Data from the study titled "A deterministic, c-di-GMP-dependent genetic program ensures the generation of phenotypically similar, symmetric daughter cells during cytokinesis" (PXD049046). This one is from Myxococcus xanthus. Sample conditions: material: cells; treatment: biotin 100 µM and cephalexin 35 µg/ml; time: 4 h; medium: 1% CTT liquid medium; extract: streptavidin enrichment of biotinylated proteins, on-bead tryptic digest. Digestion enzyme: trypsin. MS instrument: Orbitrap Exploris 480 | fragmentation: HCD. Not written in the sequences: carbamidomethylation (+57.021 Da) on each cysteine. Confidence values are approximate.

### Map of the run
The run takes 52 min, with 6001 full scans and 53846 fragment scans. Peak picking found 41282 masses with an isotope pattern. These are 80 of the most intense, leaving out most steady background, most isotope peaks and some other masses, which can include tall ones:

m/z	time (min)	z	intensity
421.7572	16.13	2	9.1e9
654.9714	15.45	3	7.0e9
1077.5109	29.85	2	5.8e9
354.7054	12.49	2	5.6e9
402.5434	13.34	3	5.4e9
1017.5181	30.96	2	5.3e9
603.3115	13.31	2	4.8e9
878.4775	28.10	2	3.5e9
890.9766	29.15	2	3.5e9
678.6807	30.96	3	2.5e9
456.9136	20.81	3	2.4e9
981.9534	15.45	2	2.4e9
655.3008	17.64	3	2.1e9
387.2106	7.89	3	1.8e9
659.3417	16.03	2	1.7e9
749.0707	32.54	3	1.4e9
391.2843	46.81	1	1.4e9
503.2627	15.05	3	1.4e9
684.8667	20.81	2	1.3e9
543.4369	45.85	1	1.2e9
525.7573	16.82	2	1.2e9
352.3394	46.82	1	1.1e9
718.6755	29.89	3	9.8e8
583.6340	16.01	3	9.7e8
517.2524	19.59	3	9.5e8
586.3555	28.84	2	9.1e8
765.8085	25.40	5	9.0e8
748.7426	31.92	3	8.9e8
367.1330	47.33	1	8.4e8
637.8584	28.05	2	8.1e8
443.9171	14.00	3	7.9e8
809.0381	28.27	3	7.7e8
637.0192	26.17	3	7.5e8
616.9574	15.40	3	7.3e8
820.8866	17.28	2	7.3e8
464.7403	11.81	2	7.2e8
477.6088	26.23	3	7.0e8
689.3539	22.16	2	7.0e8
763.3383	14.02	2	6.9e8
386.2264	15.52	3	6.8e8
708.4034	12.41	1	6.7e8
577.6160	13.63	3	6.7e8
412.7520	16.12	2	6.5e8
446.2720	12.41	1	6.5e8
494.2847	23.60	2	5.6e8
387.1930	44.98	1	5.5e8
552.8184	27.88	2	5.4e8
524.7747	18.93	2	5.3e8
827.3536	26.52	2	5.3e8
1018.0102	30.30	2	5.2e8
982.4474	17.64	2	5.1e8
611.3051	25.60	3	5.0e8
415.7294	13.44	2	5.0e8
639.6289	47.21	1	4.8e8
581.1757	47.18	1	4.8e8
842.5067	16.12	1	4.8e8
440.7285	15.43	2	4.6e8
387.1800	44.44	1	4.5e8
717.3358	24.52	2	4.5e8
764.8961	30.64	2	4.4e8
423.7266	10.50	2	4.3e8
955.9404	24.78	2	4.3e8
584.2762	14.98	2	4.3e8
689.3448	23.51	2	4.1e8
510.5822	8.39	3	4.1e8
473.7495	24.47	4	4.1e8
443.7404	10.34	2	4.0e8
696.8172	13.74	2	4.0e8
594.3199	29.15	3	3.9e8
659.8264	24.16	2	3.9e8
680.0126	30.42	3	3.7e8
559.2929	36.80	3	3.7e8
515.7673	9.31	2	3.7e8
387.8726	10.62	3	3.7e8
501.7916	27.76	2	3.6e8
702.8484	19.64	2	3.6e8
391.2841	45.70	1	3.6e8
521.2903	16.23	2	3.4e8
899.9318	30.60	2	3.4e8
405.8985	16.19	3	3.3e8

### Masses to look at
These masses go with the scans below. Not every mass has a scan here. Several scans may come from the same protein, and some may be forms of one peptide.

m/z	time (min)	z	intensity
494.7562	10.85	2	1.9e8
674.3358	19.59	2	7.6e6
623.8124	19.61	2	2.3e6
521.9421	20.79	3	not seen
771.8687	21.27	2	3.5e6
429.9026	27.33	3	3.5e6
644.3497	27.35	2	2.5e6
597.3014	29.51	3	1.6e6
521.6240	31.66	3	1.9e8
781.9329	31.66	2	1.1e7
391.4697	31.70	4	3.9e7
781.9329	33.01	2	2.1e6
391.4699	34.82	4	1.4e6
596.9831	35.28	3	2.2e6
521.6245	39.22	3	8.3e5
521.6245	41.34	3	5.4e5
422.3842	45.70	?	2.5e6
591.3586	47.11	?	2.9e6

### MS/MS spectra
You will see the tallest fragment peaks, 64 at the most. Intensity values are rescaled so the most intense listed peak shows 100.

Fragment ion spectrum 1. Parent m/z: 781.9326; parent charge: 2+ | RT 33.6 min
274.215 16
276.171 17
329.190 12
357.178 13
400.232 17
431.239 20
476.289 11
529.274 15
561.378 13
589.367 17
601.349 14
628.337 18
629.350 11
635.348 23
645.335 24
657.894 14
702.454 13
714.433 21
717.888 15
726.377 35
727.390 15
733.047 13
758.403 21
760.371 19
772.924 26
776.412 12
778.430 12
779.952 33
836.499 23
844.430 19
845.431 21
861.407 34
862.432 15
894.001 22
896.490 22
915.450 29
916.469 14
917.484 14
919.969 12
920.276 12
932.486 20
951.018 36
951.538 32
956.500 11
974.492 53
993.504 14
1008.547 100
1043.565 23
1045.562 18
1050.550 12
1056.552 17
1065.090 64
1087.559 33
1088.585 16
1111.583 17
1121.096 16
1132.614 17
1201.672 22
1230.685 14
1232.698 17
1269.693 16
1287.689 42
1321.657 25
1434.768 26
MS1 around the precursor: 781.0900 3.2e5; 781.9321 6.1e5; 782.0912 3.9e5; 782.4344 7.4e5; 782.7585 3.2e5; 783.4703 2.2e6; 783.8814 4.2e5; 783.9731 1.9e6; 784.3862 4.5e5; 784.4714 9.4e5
Peptide: KFSLILTDVDHFK
Assignment confidence: 99%
Protein: diguanylate cyclase (MXAN_3705, Q1D632)
Interpreted peaks: b2 at 276.171, y3 at 431.239, b4 at 476.289, a5 at 561.378, b5 at 589.367, b11(2+) at 635.348, y5 at 645.335, b6 at 702.454, y12(2+) at 717.888, y6 at 760.371, prec-18(2+) at 772.924, y7 at 861.407, y8-18 at 956.500, y8 at 974.492, y9 at 1087.559, b10 at 1132.614, b11 at 1269.693, y11 at 1287.689, y12 at 1434.768

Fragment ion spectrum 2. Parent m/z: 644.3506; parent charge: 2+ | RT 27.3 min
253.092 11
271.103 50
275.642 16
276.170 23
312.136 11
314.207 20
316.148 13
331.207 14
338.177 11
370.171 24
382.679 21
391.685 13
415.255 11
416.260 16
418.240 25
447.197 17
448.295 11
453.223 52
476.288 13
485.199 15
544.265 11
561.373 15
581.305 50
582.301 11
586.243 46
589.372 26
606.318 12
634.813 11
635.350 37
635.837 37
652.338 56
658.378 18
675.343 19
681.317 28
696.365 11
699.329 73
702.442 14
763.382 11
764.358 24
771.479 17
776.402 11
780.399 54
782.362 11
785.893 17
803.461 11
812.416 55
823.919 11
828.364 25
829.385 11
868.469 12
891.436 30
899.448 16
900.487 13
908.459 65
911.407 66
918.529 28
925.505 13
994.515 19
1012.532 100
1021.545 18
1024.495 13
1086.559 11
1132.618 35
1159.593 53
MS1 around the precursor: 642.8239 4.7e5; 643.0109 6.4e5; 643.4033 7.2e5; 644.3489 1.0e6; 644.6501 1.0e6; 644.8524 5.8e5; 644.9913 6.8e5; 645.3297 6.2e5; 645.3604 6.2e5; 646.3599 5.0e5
Against scan 1, the neutral mass is about 275.16 Da lighter. Shared peaks include scan 1's b2, b4, b5, b6 and b10. Moved by the same mass: scan 1's y5 to 370.171 (y3 here), y6 to 485.199 (y4 here), y7 to 586.243 (y5 here), y8 to 699.329 (y6 here), y11 to 1012.532 (y9 here).
Peptide: KFSLILTDVDH
Assignment confidence: 99%
Protein: diguanylate cyclase (MXAN_3705, Q1D632)
Interpreted peaks: y2-18 at 253.092, y2 at 271.103, b2 at 276.170, int SLI at 314.207, int TDV at 316.148, y3 at 370.171, b4 at 476.288, y4 at 485.199, a5 at 561.373, y5 at 586.243, b5 at 589.372, prec-18(2+) at 635.350, prec-17(2+) at 635.837, y6-18 at 681.317, y6 at 699.329, b6 at 702.442, y7 at 812.416, b8 at 918.529, y8 at 925.505, y9-18 at 994.515, y9 at 1012.532, b10 at 1132.618, y10 at 1159.593

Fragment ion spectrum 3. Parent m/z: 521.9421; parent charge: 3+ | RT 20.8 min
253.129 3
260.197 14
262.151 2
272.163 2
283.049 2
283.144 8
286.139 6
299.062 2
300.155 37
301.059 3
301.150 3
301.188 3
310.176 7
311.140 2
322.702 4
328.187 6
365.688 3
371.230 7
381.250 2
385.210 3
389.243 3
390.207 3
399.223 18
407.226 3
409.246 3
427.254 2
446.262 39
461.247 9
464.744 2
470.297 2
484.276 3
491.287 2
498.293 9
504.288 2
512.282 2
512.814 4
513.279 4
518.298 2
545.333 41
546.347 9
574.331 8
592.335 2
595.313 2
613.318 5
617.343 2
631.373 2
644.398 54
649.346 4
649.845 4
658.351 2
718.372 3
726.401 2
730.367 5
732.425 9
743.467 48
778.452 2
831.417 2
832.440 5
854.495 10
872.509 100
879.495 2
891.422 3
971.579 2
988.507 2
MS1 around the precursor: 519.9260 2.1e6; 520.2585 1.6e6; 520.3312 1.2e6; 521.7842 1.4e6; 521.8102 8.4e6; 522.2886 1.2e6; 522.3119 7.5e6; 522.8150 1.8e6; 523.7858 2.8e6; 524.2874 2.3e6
Peptide: TFQAKADEVLAQSR
Assignment confidence: 90%
Protein: diguanylate cyclase (MXAN_3705, Q1D632)
Interpreted peaks: y2 at 262.151, y3 at 390.207, y4 at 461.247, y5 at 574.331, y12-18(2+) at 649.346, y12-17(2+) at 649.845, y12(2+) at 658.351, b8 at 891.422, y9 at 988.507
Probable second peptide in the scan: AVEVVVGELK (2+), giving y2 at 260.197, b3 at 300.155, y3 at 389.243, b4 at 399.223, y4 at 446.262, b5 at 498.293, y5 at 545.333, y6 at 644.398, y7 at 743.467, y8 at 872.509, y9 at 971.579

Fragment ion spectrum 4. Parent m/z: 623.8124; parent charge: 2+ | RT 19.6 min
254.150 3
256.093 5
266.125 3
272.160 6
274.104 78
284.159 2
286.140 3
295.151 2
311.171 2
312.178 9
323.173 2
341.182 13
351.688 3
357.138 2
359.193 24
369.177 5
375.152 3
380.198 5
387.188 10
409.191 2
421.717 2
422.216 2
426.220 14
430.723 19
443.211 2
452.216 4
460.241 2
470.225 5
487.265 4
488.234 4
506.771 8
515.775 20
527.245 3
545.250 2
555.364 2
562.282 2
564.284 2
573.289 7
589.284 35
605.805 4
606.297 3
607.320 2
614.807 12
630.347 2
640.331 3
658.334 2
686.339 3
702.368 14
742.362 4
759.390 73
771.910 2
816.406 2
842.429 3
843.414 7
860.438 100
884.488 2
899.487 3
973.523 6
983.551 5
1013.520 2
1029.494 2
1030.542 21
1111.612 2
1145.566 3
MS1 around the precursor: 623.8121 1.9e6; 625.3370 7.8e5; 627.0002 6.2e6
Peptide: TDGLTGLYNHR
Assignment confidence: 99%
Protein: diguanylate cyclase (MXAN_3705, Q1D632)
Interpreted peaks: int GLT-18 at 254.150, b3-18 at 256.093, int GLT at 272.160, b3 at 274.104, int DGL at 286.140, y2-17 at 295.151, y2 at 312.178, y5(2+) at 351.688, a4 at 359.193, b4-18 at 369.177, y6(2+) at 380.198, b4 at 387.188, y3-17 at 409.191, y7-18(2+) at 421.717, y7-18(2+) iso1 at 422.216, y3 at 426.220, y7(2+) at 430.723, a5 at 460.241, b5-18 at 470.225, y8(2+) at 487.265, b5 at 488.234, y9-18(2+) at 506.771, y9(2+) at 515.775, b6-18 at 527.245, y10-18(2+) at 564.284, y10(2+) at 573.289, y4 at 589.284, prec-18(2+) at 614.807, a7 at 630.347, b7-18 at 640.331, b7 at 658.334, y5 at 702.368, y6-17 at 742.362, y6 at 759.390, y7-18 at 842.429, y7-17 at 843.414, y7 at 860.438, y8 at 973.523, y9-17 at 1013.520, y9 at 1030.542, y10 at 1145.566

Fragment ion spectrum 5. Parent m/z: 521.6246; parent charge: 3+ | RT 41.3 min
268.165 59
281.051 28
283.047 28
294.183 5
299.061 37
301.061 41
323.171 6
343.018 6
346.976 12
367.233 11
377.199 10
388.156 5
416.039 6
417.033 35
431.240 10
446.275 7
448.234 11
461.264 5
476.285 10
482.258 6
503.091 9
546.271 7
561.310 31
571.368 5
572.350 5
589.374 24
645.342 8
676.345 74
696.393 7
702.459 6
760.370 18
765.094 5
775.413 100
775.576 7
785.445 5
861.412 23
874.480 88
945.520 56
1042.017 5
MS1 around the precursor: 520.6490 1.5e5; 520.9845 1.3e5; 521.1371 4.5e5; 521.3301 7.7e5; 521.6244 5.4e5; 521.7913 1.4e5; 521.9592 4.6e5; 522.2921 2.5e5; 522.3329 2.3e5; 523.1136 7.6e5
Same neutral mass as scan 1, in a different charge state, but 8 min later. Recurring here: scan 1's b4, b5, b6, y3, y5, y6 and y7.
Peptide: KFSLILTDVDHFK
Assignment confidence: 99%
Protein: diguanylate cyclase (MXAN_3705, Q1D632)
Interpreted peaks: y2 at 294.183, y5(2+) at 323.171, y3 at 431.240, b4 at 476.285, y4 at 546.271, b5-18 at 571.368, b5-17 at 572.350, b5 at 589.374, y5 at 645.342, b6 at 702.459, y6 at 760.370, y7 at 861.412

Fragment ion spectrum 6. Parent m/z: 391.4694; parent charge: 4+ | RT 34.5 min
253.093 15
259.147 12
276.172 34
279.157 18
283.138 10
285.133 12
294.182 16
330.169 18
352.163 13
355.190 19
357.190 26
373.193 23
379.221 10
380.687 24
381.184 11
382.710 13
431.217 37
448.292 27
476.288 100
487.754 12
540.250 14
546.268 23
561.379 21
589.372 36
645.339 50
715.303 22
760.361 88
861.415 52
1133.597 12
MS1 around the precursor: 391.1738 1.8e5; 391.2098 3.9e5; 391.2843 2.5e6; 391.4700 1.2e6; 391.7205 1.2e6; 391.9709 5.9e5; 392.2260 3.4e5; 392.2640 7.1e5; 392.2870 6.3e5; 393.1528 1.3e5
Same neutral mass as scan 1, in a different charge state. Recurring here: that scan's b2, b4, b5, y5, y6 and y7.
Peptide: KFSLILTDVDHFK
Assignment confidence: 99%
Protein: diguanylate cyclase (MXAN_3705, Q1D632)
Interpreted peaks: int DH at 253.093, b2-17 at 259.147, b2 at 276.172, y2 at 294.182, int LTD at 330.169, int VDH at 352.163, y6(2+) at 380.687, a4 at 448.292, b4 at 476.288, y8(2+) at 487.754, y4 at 546.268, a5 at 561.379, b5 at 589.372, y5 at 645.339, y6 at 760.361, y7 at 861.415

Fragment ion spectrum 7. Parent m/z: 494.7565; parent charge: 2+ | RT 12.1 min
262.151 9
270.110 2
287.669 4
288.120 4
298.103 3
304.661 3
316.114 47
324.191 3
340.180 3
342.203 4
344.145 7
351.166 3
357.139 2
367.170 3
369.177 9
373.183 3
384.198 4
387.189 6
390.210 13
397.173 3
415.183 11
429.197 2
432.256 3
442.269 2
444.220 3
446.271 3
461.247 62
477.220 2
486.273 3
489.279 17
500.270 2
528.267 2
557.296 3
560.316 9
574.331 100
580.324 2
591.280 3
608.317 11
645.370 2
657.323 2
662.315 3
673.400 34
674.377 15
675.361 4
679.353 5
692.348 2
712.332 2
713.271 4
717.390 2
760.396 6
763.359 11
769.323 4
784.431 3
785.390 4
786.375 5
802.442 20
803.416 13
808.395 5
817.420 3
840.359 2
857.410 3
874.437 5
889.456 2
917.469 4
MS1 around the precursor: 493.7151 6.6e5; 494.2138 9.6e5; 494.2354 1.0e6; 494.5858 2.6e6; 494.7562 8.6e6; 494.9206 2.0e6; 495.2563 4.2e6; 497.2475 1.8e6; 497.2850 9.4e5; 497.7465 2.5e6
Compared with scan 3, this peptide measures about 575.31 Da lighter. Recurring here: scan 3's y2, y3, y4 and y5. Shifted by that mass: scan 3's b8 to 316.114 (b3 here).
Peptide: ADEVLAQSR
Assignment confidence: 99%
Protein: diguanylate cyclase (MXAN_3705, Q1D632)
Interpreted peaks: y2 at 262.151, y5(2+) at 287.669, a3 at 288.120, b3-18 at 298.103, b3 at 316.114, int EVL-18 at 324.191, int EVL at 342.203, int DEV at 344.145, y3-17 at 373.183, a4 at 387.189, y3 at 390.210, b4-18 at 397.173, b4 at 415.183, y4-17 at 444.220, y4 at 461.247, a5 at 500.270, b5 at 528.267, y5 at 574.331, y6 at 673.400, y7-18 at 784.431, y7 at 802.442, y8 at 917.469
Probable second peptide in the scan: HASAQIAENAGSVAR (3+), giving b4 at 367.170, y4 at 432.256, y5 at 489.279, y6 at 560.316, b6 at 608.317, b7 at 679.353, b8 at 808.395, y9 at 874.437

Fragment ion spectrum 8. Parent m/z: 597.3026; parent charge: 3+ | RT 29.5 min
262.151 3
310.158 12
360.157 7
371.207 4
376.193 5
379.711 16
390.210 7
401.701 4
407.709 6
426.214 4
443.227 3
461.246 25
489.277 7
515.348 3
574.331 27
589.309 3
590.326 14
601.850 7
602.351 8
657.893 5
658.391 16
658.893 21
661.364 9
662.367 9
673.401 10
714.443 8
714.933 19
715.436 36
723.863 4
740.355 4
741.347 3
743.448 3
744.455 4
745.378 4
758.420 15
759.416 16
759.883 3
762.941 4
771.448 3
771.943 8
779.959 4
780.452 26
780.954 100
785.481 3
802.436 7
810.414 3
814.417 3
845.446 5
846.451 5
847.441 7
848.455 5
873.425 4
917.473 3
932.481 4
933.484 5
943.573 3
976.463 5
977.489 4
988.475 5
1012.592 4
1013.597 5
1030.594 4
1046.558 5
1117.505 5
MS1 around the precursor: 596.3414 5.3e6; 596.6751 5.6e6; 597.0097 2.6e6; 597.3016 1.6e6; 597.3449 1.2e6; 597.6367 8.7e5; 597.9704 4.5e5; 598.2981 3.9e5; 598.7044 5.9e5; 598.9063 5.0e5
Against scan 3, the neutral mass is about 226.08 Da heavier. Shared peaks include that scan's y2, y3, y4 and y5. Moved by the same mass: that scan's b8 to 1117.505.
Peptide: TFQAK[Biotin]ADEVLAQSR
Assignment confidence: 85%
Protein: diguanylate cyclase (MXAN_3705, Q1D632)
Interpreted peaks: y2 at 262.151, b3-17 at 360.157, y3 at 390.210, b5(2+) at 401.701, y4 at 461.246, y5 at 574.331, y6 at 673.401, y7 at 802.436, b6 at 873.425, y8 at 917.473, b7 at 988.475, b8 at 1117.505

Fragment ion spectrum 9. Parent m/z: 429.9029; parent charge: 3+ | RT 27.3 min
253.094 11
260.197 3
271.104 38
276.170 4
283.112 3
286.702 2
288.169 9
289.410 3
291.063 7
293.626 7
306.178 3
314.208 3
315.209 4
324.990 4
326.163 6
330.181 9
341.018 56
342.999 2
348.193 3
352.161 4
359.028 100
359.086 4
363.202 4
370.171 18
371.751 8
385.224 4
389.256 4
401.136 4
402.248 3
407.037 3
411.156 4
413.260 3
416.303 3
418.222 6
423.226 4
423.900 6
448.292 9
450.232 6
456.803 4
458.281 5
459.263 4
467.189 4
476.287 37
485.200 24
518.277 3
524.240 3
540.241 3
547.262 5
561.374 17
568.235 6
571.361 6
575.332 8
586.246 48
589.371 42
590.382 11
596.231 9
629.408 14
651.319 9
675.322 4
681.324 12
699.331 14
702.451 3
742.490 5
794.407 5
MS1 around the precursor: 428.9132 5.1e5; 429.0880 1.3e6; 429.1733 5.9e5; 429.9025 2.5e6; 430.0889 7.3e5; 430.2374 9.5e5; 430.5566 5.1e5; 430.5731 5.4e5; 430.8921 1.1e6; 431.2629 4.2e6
Same neutral mass as scan 2, in a different charge state and at about the same time. Recurring here: that scan's b4, b5, b6, y2, y3, y4, y5 and y6.
Peptide: KFSLILTDVDH
Assignment confidence: 99%
Protein: diguanylate cyclase (MXAN_3705, Q1D632)
Interpreted peaks: y2-18 at 253.094, y2 at 271.104, b2 at 276.170, y5(2+) at 293.626, int SLI at 314.208, int FSL-18 at 330.181, int FSL at 348.193, y3-18 at 352.161, b3 at 363.202, y3 at 370.171, prec-18(3+) at 423.900, a4 at 448.292, b4-17 at 459.263, y4-18 at 467.189, b4 at 476.287, y4 at 485.200, a5 at 561.374, y5-18 at 568.235, b5-18 at 571.361, y5 at 586.246, b5 at 589.371, y6-18 at 681.324, y6 at 699.331, b6 at 702.451, y7-18 at 794.407

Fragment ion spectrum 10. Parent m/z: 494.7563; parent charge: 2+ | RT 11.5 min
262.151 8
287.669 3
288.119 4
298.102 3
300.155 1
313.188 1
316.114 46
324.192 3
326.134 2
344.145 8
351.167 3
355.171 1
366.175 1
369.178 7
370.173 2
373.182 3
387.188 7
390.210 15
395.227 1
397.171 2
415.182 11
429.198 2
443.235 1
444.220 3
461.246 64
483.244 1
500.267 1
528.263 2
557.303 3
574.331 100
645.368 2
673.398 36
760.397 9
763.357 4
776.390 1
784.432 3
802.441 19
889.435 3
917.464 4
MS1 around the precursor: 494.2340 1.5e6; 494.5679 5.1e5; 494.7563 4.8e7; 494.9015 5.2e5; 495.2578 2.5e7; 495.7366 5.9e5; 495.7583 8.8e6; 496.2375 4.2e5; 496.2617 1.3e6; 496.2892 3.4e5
The same precursor as scan 7. The peaks in common include scan 7's y2, y3, y4, y5, y5(2+), y6, y7 and y8.
Peptide: ADEVLAQSR
Assignment confidence: 99%
Protein: diguanylate cyclase (MXAN_3705, Q1D632)
Interpreted peaks: y2 at 262.151, y5(2+) at 287.669, a3 at 288.119, b3-18 at 298.102, int LAQ at 313.188, b3 at 316.114, int DEV-18 at 326.134, int DEV at 344.145, y3-17 at 373.182, a4 at 387.188, y3 at 390.210, b4-18 at 397.171, b4 at 415.182, y4-18 at 443.235, y4-17 at 444.220, y4 at 461.246, b5 at 528.263, y5-17 at 557.303, y5 at 574.331, y6 at 673.398, y7-18 at 784.432, y7 at 802.441, y8 at 917.464

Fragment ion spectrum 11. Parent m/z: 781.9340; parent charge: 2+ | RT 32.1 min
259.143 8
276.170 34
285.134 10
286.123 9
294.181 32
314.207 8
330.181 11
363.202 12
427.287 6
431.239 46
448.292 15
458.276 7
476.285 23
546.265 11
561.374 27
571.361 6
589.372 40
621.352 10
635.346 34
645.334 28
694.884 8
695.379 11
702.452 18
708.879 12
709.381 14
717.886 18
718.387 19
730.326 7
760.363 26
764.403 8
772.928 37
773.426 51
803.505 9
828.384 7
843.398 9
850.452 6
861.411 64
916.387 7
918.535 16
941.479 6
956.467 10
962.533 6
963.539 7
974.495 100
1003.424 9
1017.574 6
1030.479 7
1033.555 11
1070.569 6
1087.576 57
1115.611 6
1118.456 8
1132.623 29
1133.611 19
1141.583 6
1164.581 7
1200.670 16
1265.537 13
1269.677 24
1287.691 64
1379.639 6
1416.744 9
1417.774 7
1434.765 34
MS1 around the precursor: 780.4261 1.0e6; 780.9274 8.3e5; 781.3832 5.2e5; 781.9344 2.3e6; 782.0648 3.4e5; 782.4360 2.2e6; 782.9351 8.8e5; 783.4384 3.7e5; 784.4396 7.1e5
The same neutral mass as scan 5, at another charge, but 9 min earlier. Recurring here: that scan's b5, b6, y2, y3, y4, y5, y6 and y7.
Peptide: KFSLILTDVDHFK
Assignment confidence: 99%
Protein: diguanylate cyclase (MXAN_3705, Q1D632)
Interpreted peaks: b2-17 at 259.143, b2 at 276.170, int HF at 285.134, y2 at 294.181, int SLI at 314.207, b3 at 363.202, y3 at 431.239, a4 at 448.292, b4-18 at 458.276, b4 at 476.285, y4 at 546.265, a5 at 561.374, b5-18 at 571.361, b5 at 589.372, b11(2+) at 635.346, y5 at 645.334, b6 at 702.452, b12(2+) at 708.879, b12(2+) iso1 at 709.381, y12(2+) at 717.886, y12(2+) iso1 at 718.387, y6 at 760.363, prec-18(2+) at 772.928, prec-17(2+) at 773.426, b7 at 803.505, y7-18 at 843.398, y7 at 861.411, b8 at 918.535, y8 at 974.495, y9 at 1087.576, b10 at 1132.623, y10 at 1200.670, b11 at 1269.677, y11 at 1287.691, b12 at 1416.744, y12 at 1434.765

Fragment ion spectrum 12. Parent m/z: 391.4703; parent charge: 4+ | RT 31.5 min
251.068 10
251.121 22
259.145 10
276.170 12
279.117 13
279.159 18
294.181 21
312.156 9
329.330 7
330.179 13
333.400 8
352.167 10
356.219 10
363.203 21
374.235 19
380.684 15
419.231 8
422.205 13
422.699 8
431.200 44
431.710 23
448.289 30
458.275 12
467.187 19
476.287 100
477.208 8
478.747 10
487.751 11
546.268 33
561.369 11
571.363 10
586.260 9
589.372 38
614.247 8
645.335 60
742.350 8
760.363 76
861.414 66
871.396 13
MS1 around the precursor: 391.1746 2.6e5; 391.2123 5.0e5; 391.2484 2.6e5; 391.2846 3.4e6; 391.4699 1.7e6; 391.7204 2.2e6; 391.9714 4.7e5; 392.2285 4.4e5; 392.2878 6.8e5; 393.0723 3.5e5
The same neutral mass as scan 5, in a different charge state, but 10 min earlier. Recurring here: that scan's b4, b5, y2, y4, y5, y6 and y7.
Peptide: KFSLILTDVDHFK
Assignment confidence: 99%
Protein: diguanylate cyclase (MXAN_3705, Q1D632)
Interpreted peaks: b2-17 at 259.145, b2 at 276.170, y2 at 294.181, b3 at 363.203, y6(2+) at 380.684, y7-18(2+) at 422.205, y7-17(2+) at 422.699, a4 at 448.289, b4-18 at 458.275, int DVDH at 467.187, b4 at 476.287, y8-18(2+) at 478.747, y8(2+) at 487.751, y4 at 546.268, b5-18 at 571.363, b5 at 589.372, y5 at 645.335, y6-18 at 742.350, y6 at 760.363, y7 at 861.414

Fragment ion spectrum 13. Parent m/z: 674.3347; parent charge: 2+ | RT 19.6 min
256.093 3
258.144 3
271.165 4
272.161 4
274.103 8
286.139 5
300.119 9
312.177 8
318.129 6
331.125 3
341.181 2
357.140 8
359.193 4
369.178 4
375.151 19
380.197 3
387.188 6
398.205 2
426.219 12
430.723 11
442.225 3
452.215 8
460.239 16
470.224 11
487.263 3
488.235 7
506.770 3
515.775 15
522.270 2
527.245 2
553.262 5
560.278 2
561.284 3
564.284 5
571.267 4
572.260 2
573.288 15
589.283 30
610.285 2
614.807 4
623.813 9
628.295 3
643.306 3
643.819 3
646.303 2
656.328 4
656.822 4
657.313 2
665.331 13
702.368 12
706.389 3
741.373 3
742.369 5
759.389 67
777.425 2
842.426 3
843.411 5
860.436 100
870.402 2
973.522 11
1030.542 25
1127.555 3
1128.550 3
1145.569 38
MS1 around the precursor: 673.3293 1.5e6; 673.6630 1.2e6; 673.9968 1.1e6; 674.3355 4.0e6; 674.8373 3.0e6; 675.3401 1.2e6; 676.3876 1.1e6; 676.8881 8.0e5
Relative to scan 4, this peptide measures about 101.04 Da heavier. The two peak together, so the shorter may have broken off the longer in the ion source. The peaks in common include that scan's y7, y7(2+), y8, y8(2+), y9, y9(2+), y10 and y10(2+). Moved by the same mass: that scan's b3 to 375.151 (b4 here), b4 to 488.235 (b5 here), b5 to 589.283 (b6 here), b7 to 759.389 (b8 here).
Peptide: TTDGLTGLYNHR
Assignment confidence: 99%
Protein: diguanylate cyclase (MXAN_3705, Q1D632)
Interpreted peaks: int TDG-18 at 256.093, int GLT at 272.161, int TDG at 274.103, int DGL at 286.139, b3-18 at 300.119, y2 at 312.177, b3 at 318.129, b4-18 at 357.140, b4 at 375.151, y6(2+) at 380.197, int TDGL at 387.188, y3 at 426.219, y7(2+) at 430.723, a5 at 460.239, b5-18 at 470.224, y8(2+) at 487.263, b5 at 488.235, y9-18(2+) at 506.770, y9(2+) at 515.775, a6 at 561.284, y10-18(2+) at 564.284, b6-18 at 571.267, y4-17 at 572.260, y10(2+) at 573.288, b6 at 589.283, y11-18(2+) at 614.807, y11(2+) at 623.813, b7-18 at 628.295, b7 at 646.303, prec-18(2+) at 665.331, y5 at 702.368, b8-18 at 741.373, y6-17 at 742.369, b8 at 759.389, y7-18 at 842.426, y7-17 at 843.411, y7 at 860.436, y8 at 973.522, y9 at 1030.542, y10-18 at 1127.555, y10-17 at 1128.550, y10 at 1145.569

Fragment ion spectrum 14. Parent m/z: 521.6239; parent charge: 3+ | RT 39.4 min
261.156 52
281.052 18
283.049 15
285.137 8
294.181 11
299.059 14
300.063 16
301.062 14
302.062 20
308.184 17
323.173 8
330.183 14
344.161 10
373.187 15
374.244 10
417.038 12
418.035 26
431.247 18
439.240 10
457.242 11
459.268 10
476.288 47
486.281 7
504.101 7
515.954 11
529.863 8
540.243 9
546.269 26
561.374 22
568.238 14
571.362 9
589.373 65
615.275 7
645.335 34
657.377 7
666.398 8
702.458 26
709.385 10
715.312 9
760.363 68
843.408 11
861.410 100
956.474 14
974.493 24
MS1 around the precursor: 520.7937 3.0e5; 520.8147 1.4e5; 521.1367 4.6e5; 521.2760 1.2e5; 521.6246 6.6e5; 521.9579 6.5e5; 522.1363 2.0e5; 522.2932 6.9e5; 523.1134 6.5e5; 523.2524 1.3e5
Same neutral mass as scan 1, at another charge, but 6 min later. Shared peaks include scan 1's b4, b5, b6, y3, y5, y6, y7 and y8.
Peptide: KFSLILTDVDHFK
Assignment confidence: 99%
Protein: diguanylate cyclase (MXAN_3705, Q1D632)
Interpreted peaks: int HF at 285.137, y2 at 294.181, y5(2+) at 323.173, y3 at 431.247, b4-17 at 459.268, b4 at 476.288, prec-17(3+) at 515.954, y4 at 546.269, a5 at 561.374, b5-18 at 571.362, b5 at 589.373, y5 at 645.335, b6 at 702.458, y12-17(2+) at 709.385, y6 at 760.363, y7-18 at 843.408, y7 at 861.410, y8-18 at 956.474, y8 at 974.493

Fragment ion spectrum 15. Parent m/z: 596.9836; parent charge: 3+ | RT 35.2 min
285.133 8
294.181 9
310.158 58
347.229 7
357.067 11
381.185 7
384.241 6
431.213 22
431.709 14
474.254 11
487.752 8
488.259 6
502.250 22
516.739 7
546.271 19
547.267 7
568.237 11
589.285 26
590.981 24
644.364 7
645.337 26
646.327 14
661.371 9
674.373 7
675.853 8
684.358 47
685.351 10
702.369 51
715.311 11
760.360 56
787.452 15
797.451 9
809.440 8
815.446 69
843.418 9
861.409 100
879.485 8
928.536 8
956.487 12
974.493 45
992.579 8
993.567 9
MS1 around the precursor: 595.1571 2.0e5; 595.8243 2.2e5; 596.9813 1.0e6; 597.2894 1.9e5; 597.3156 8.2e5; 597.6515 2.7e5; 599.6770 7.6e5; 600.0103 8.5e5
Against scan 11, the neutral mass is about 226.08 Da heavier. Recurring here: that scan's y2, y4, y5, y6, y7 and y8. Moved by the same mass: scan 11's b2 to 502.250, b3 to 589.285, b4 to 702.369, b5 to 815.446, b6 to 928.536.
Peptide: K[Biotin]FSLILTDVDHFK
Assignment confidence: 90%
Protein: diguanylate cyclase (MXAN_3705, Q1D632)
Interpreted peaks: int HF at 285.133, y2 at 294.181, y7(2+) at 431.213, a2 at 474.254, y8(2+) at 487.752, b2 at 502.250, y4 at 546.271, b3 at 589.285, prec-18(3+) at 590.981, y5 at 645.337, a4 at 674.373, b4-18 at 684.358, b4-17 at 685.351, b4 at 702.369, y6 at 760.360, a5 at 787.452, b5-18 at 797.451, b5 at 815.446, y7 at 861.409, b6 at 928.536, y8-18 at 956.487, y8 at 974.493

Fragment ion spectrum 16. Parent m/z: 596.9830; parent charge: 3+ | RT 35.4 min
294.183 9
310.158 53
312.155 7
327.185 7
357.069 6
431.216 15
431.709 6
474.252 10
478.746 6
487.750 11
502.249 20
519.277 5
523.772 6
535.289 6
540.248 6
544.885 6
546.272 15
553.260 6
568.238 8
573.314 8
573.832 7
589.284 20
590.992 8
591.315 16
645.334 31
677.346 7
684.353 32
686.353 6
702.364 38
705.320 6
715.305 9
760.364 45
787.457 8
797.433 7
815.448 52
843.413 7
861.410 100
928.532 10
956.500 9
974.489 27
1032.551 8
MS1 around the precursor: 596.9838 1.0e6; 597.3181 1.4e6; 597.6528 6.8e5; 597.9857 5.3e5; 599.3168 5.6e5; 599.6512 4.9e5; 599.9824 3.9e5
The same precursor as scan 15 and at about the same time. The peaks in common include that scan's y2, y4, y5, y6, y7, y7(2+), y8 and y8(2+).
Peptide: K[Biotin]FSLILTDVDHFK
Assignment confidence: 90%
Protein: diguanylate cyclase (MXAN_3705, Q1D632)
Interpreted peaks: y2 at 294.183, a1 at 327.185, y7(2+) at 431.216, a2 at 474.252, y8-18(2+) at 478.746, y8(2+) at 487.750, b2 at 502.249, y9-18(2+) at 535.289, y4 at 546.272, b3 at 589.284, prec-17(3+) at 591.315, y5 at 645.334, b4-18 at 684.353, b4 at 702.364, y6 at 760.364, a5 at 787.457, b5-18 at 797.433, b5 at 815.448, y7 at 861.410, b6 at 928.532, y8 at 974.489

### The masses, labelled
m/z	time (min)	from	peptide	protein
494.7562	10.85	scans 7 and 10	ADEVLAQSR	diguanylate cyclase (Q1D632)
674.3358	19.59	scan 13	TTDGLTGLYNHR	diguanylate cyclase (Q1D632)
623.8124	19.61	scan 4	TDGLTGLYNHR	diguanylate cyclase (Q1D632)
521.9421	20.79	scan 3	TFQAKADEVLAQSR	diguanylate cyclase (Q1D632)
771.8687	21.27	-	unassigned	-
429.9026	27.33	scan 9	KFSLILTDVDH	diguanylate cyclase (Q1D632)
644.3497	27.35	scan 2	KFSLILTDVDH	diguanylate cyclase (Q1D632)
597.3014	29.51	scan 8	TFQAK[Biotin]ADEVLAQSR	diguanylate cyclase (Q1D632)
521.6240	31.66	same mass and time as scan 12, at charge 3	KFSLILTDVDHFK	diguanylate cyclase (Q1D632)
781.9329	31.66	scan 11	KFSLILTDVDHFK	diguanylate cyclase (Q1D632)
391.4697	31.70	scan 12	KFSLILTDVDHFK	diguanylate cyclase (Q1D632)
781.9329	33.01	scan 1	KFSLILTDVDHFK	diguanylate cyclase (Q1D632)
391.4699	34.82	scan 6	KFSLILTDVDHFK	diguanylate cyclase (Q1D632)
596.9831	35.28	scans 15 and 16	K[Biotin]FSLILTDVDHFK	diguanylate cyclase (Q1D632)
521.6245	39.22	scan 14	KFSLILTDVDHFK	diguanylate cyclase (Q1D632)
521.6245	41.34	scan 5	KFSLILTDVDHFK	diguanylate cyclase (Q1D632)
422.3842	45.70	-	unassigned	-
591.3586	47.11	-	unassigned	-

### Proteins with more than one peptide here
- Scans 1, 2, 3, 4, 5, 6, 7, 8, 9, 10, 11, 12, 13, 14, 15 and 16: 6 peptides of diguanylate cyclase (MXAN_3705, Q1D632). These scans cover residues 534-559 and 564-576 of its 710 residues.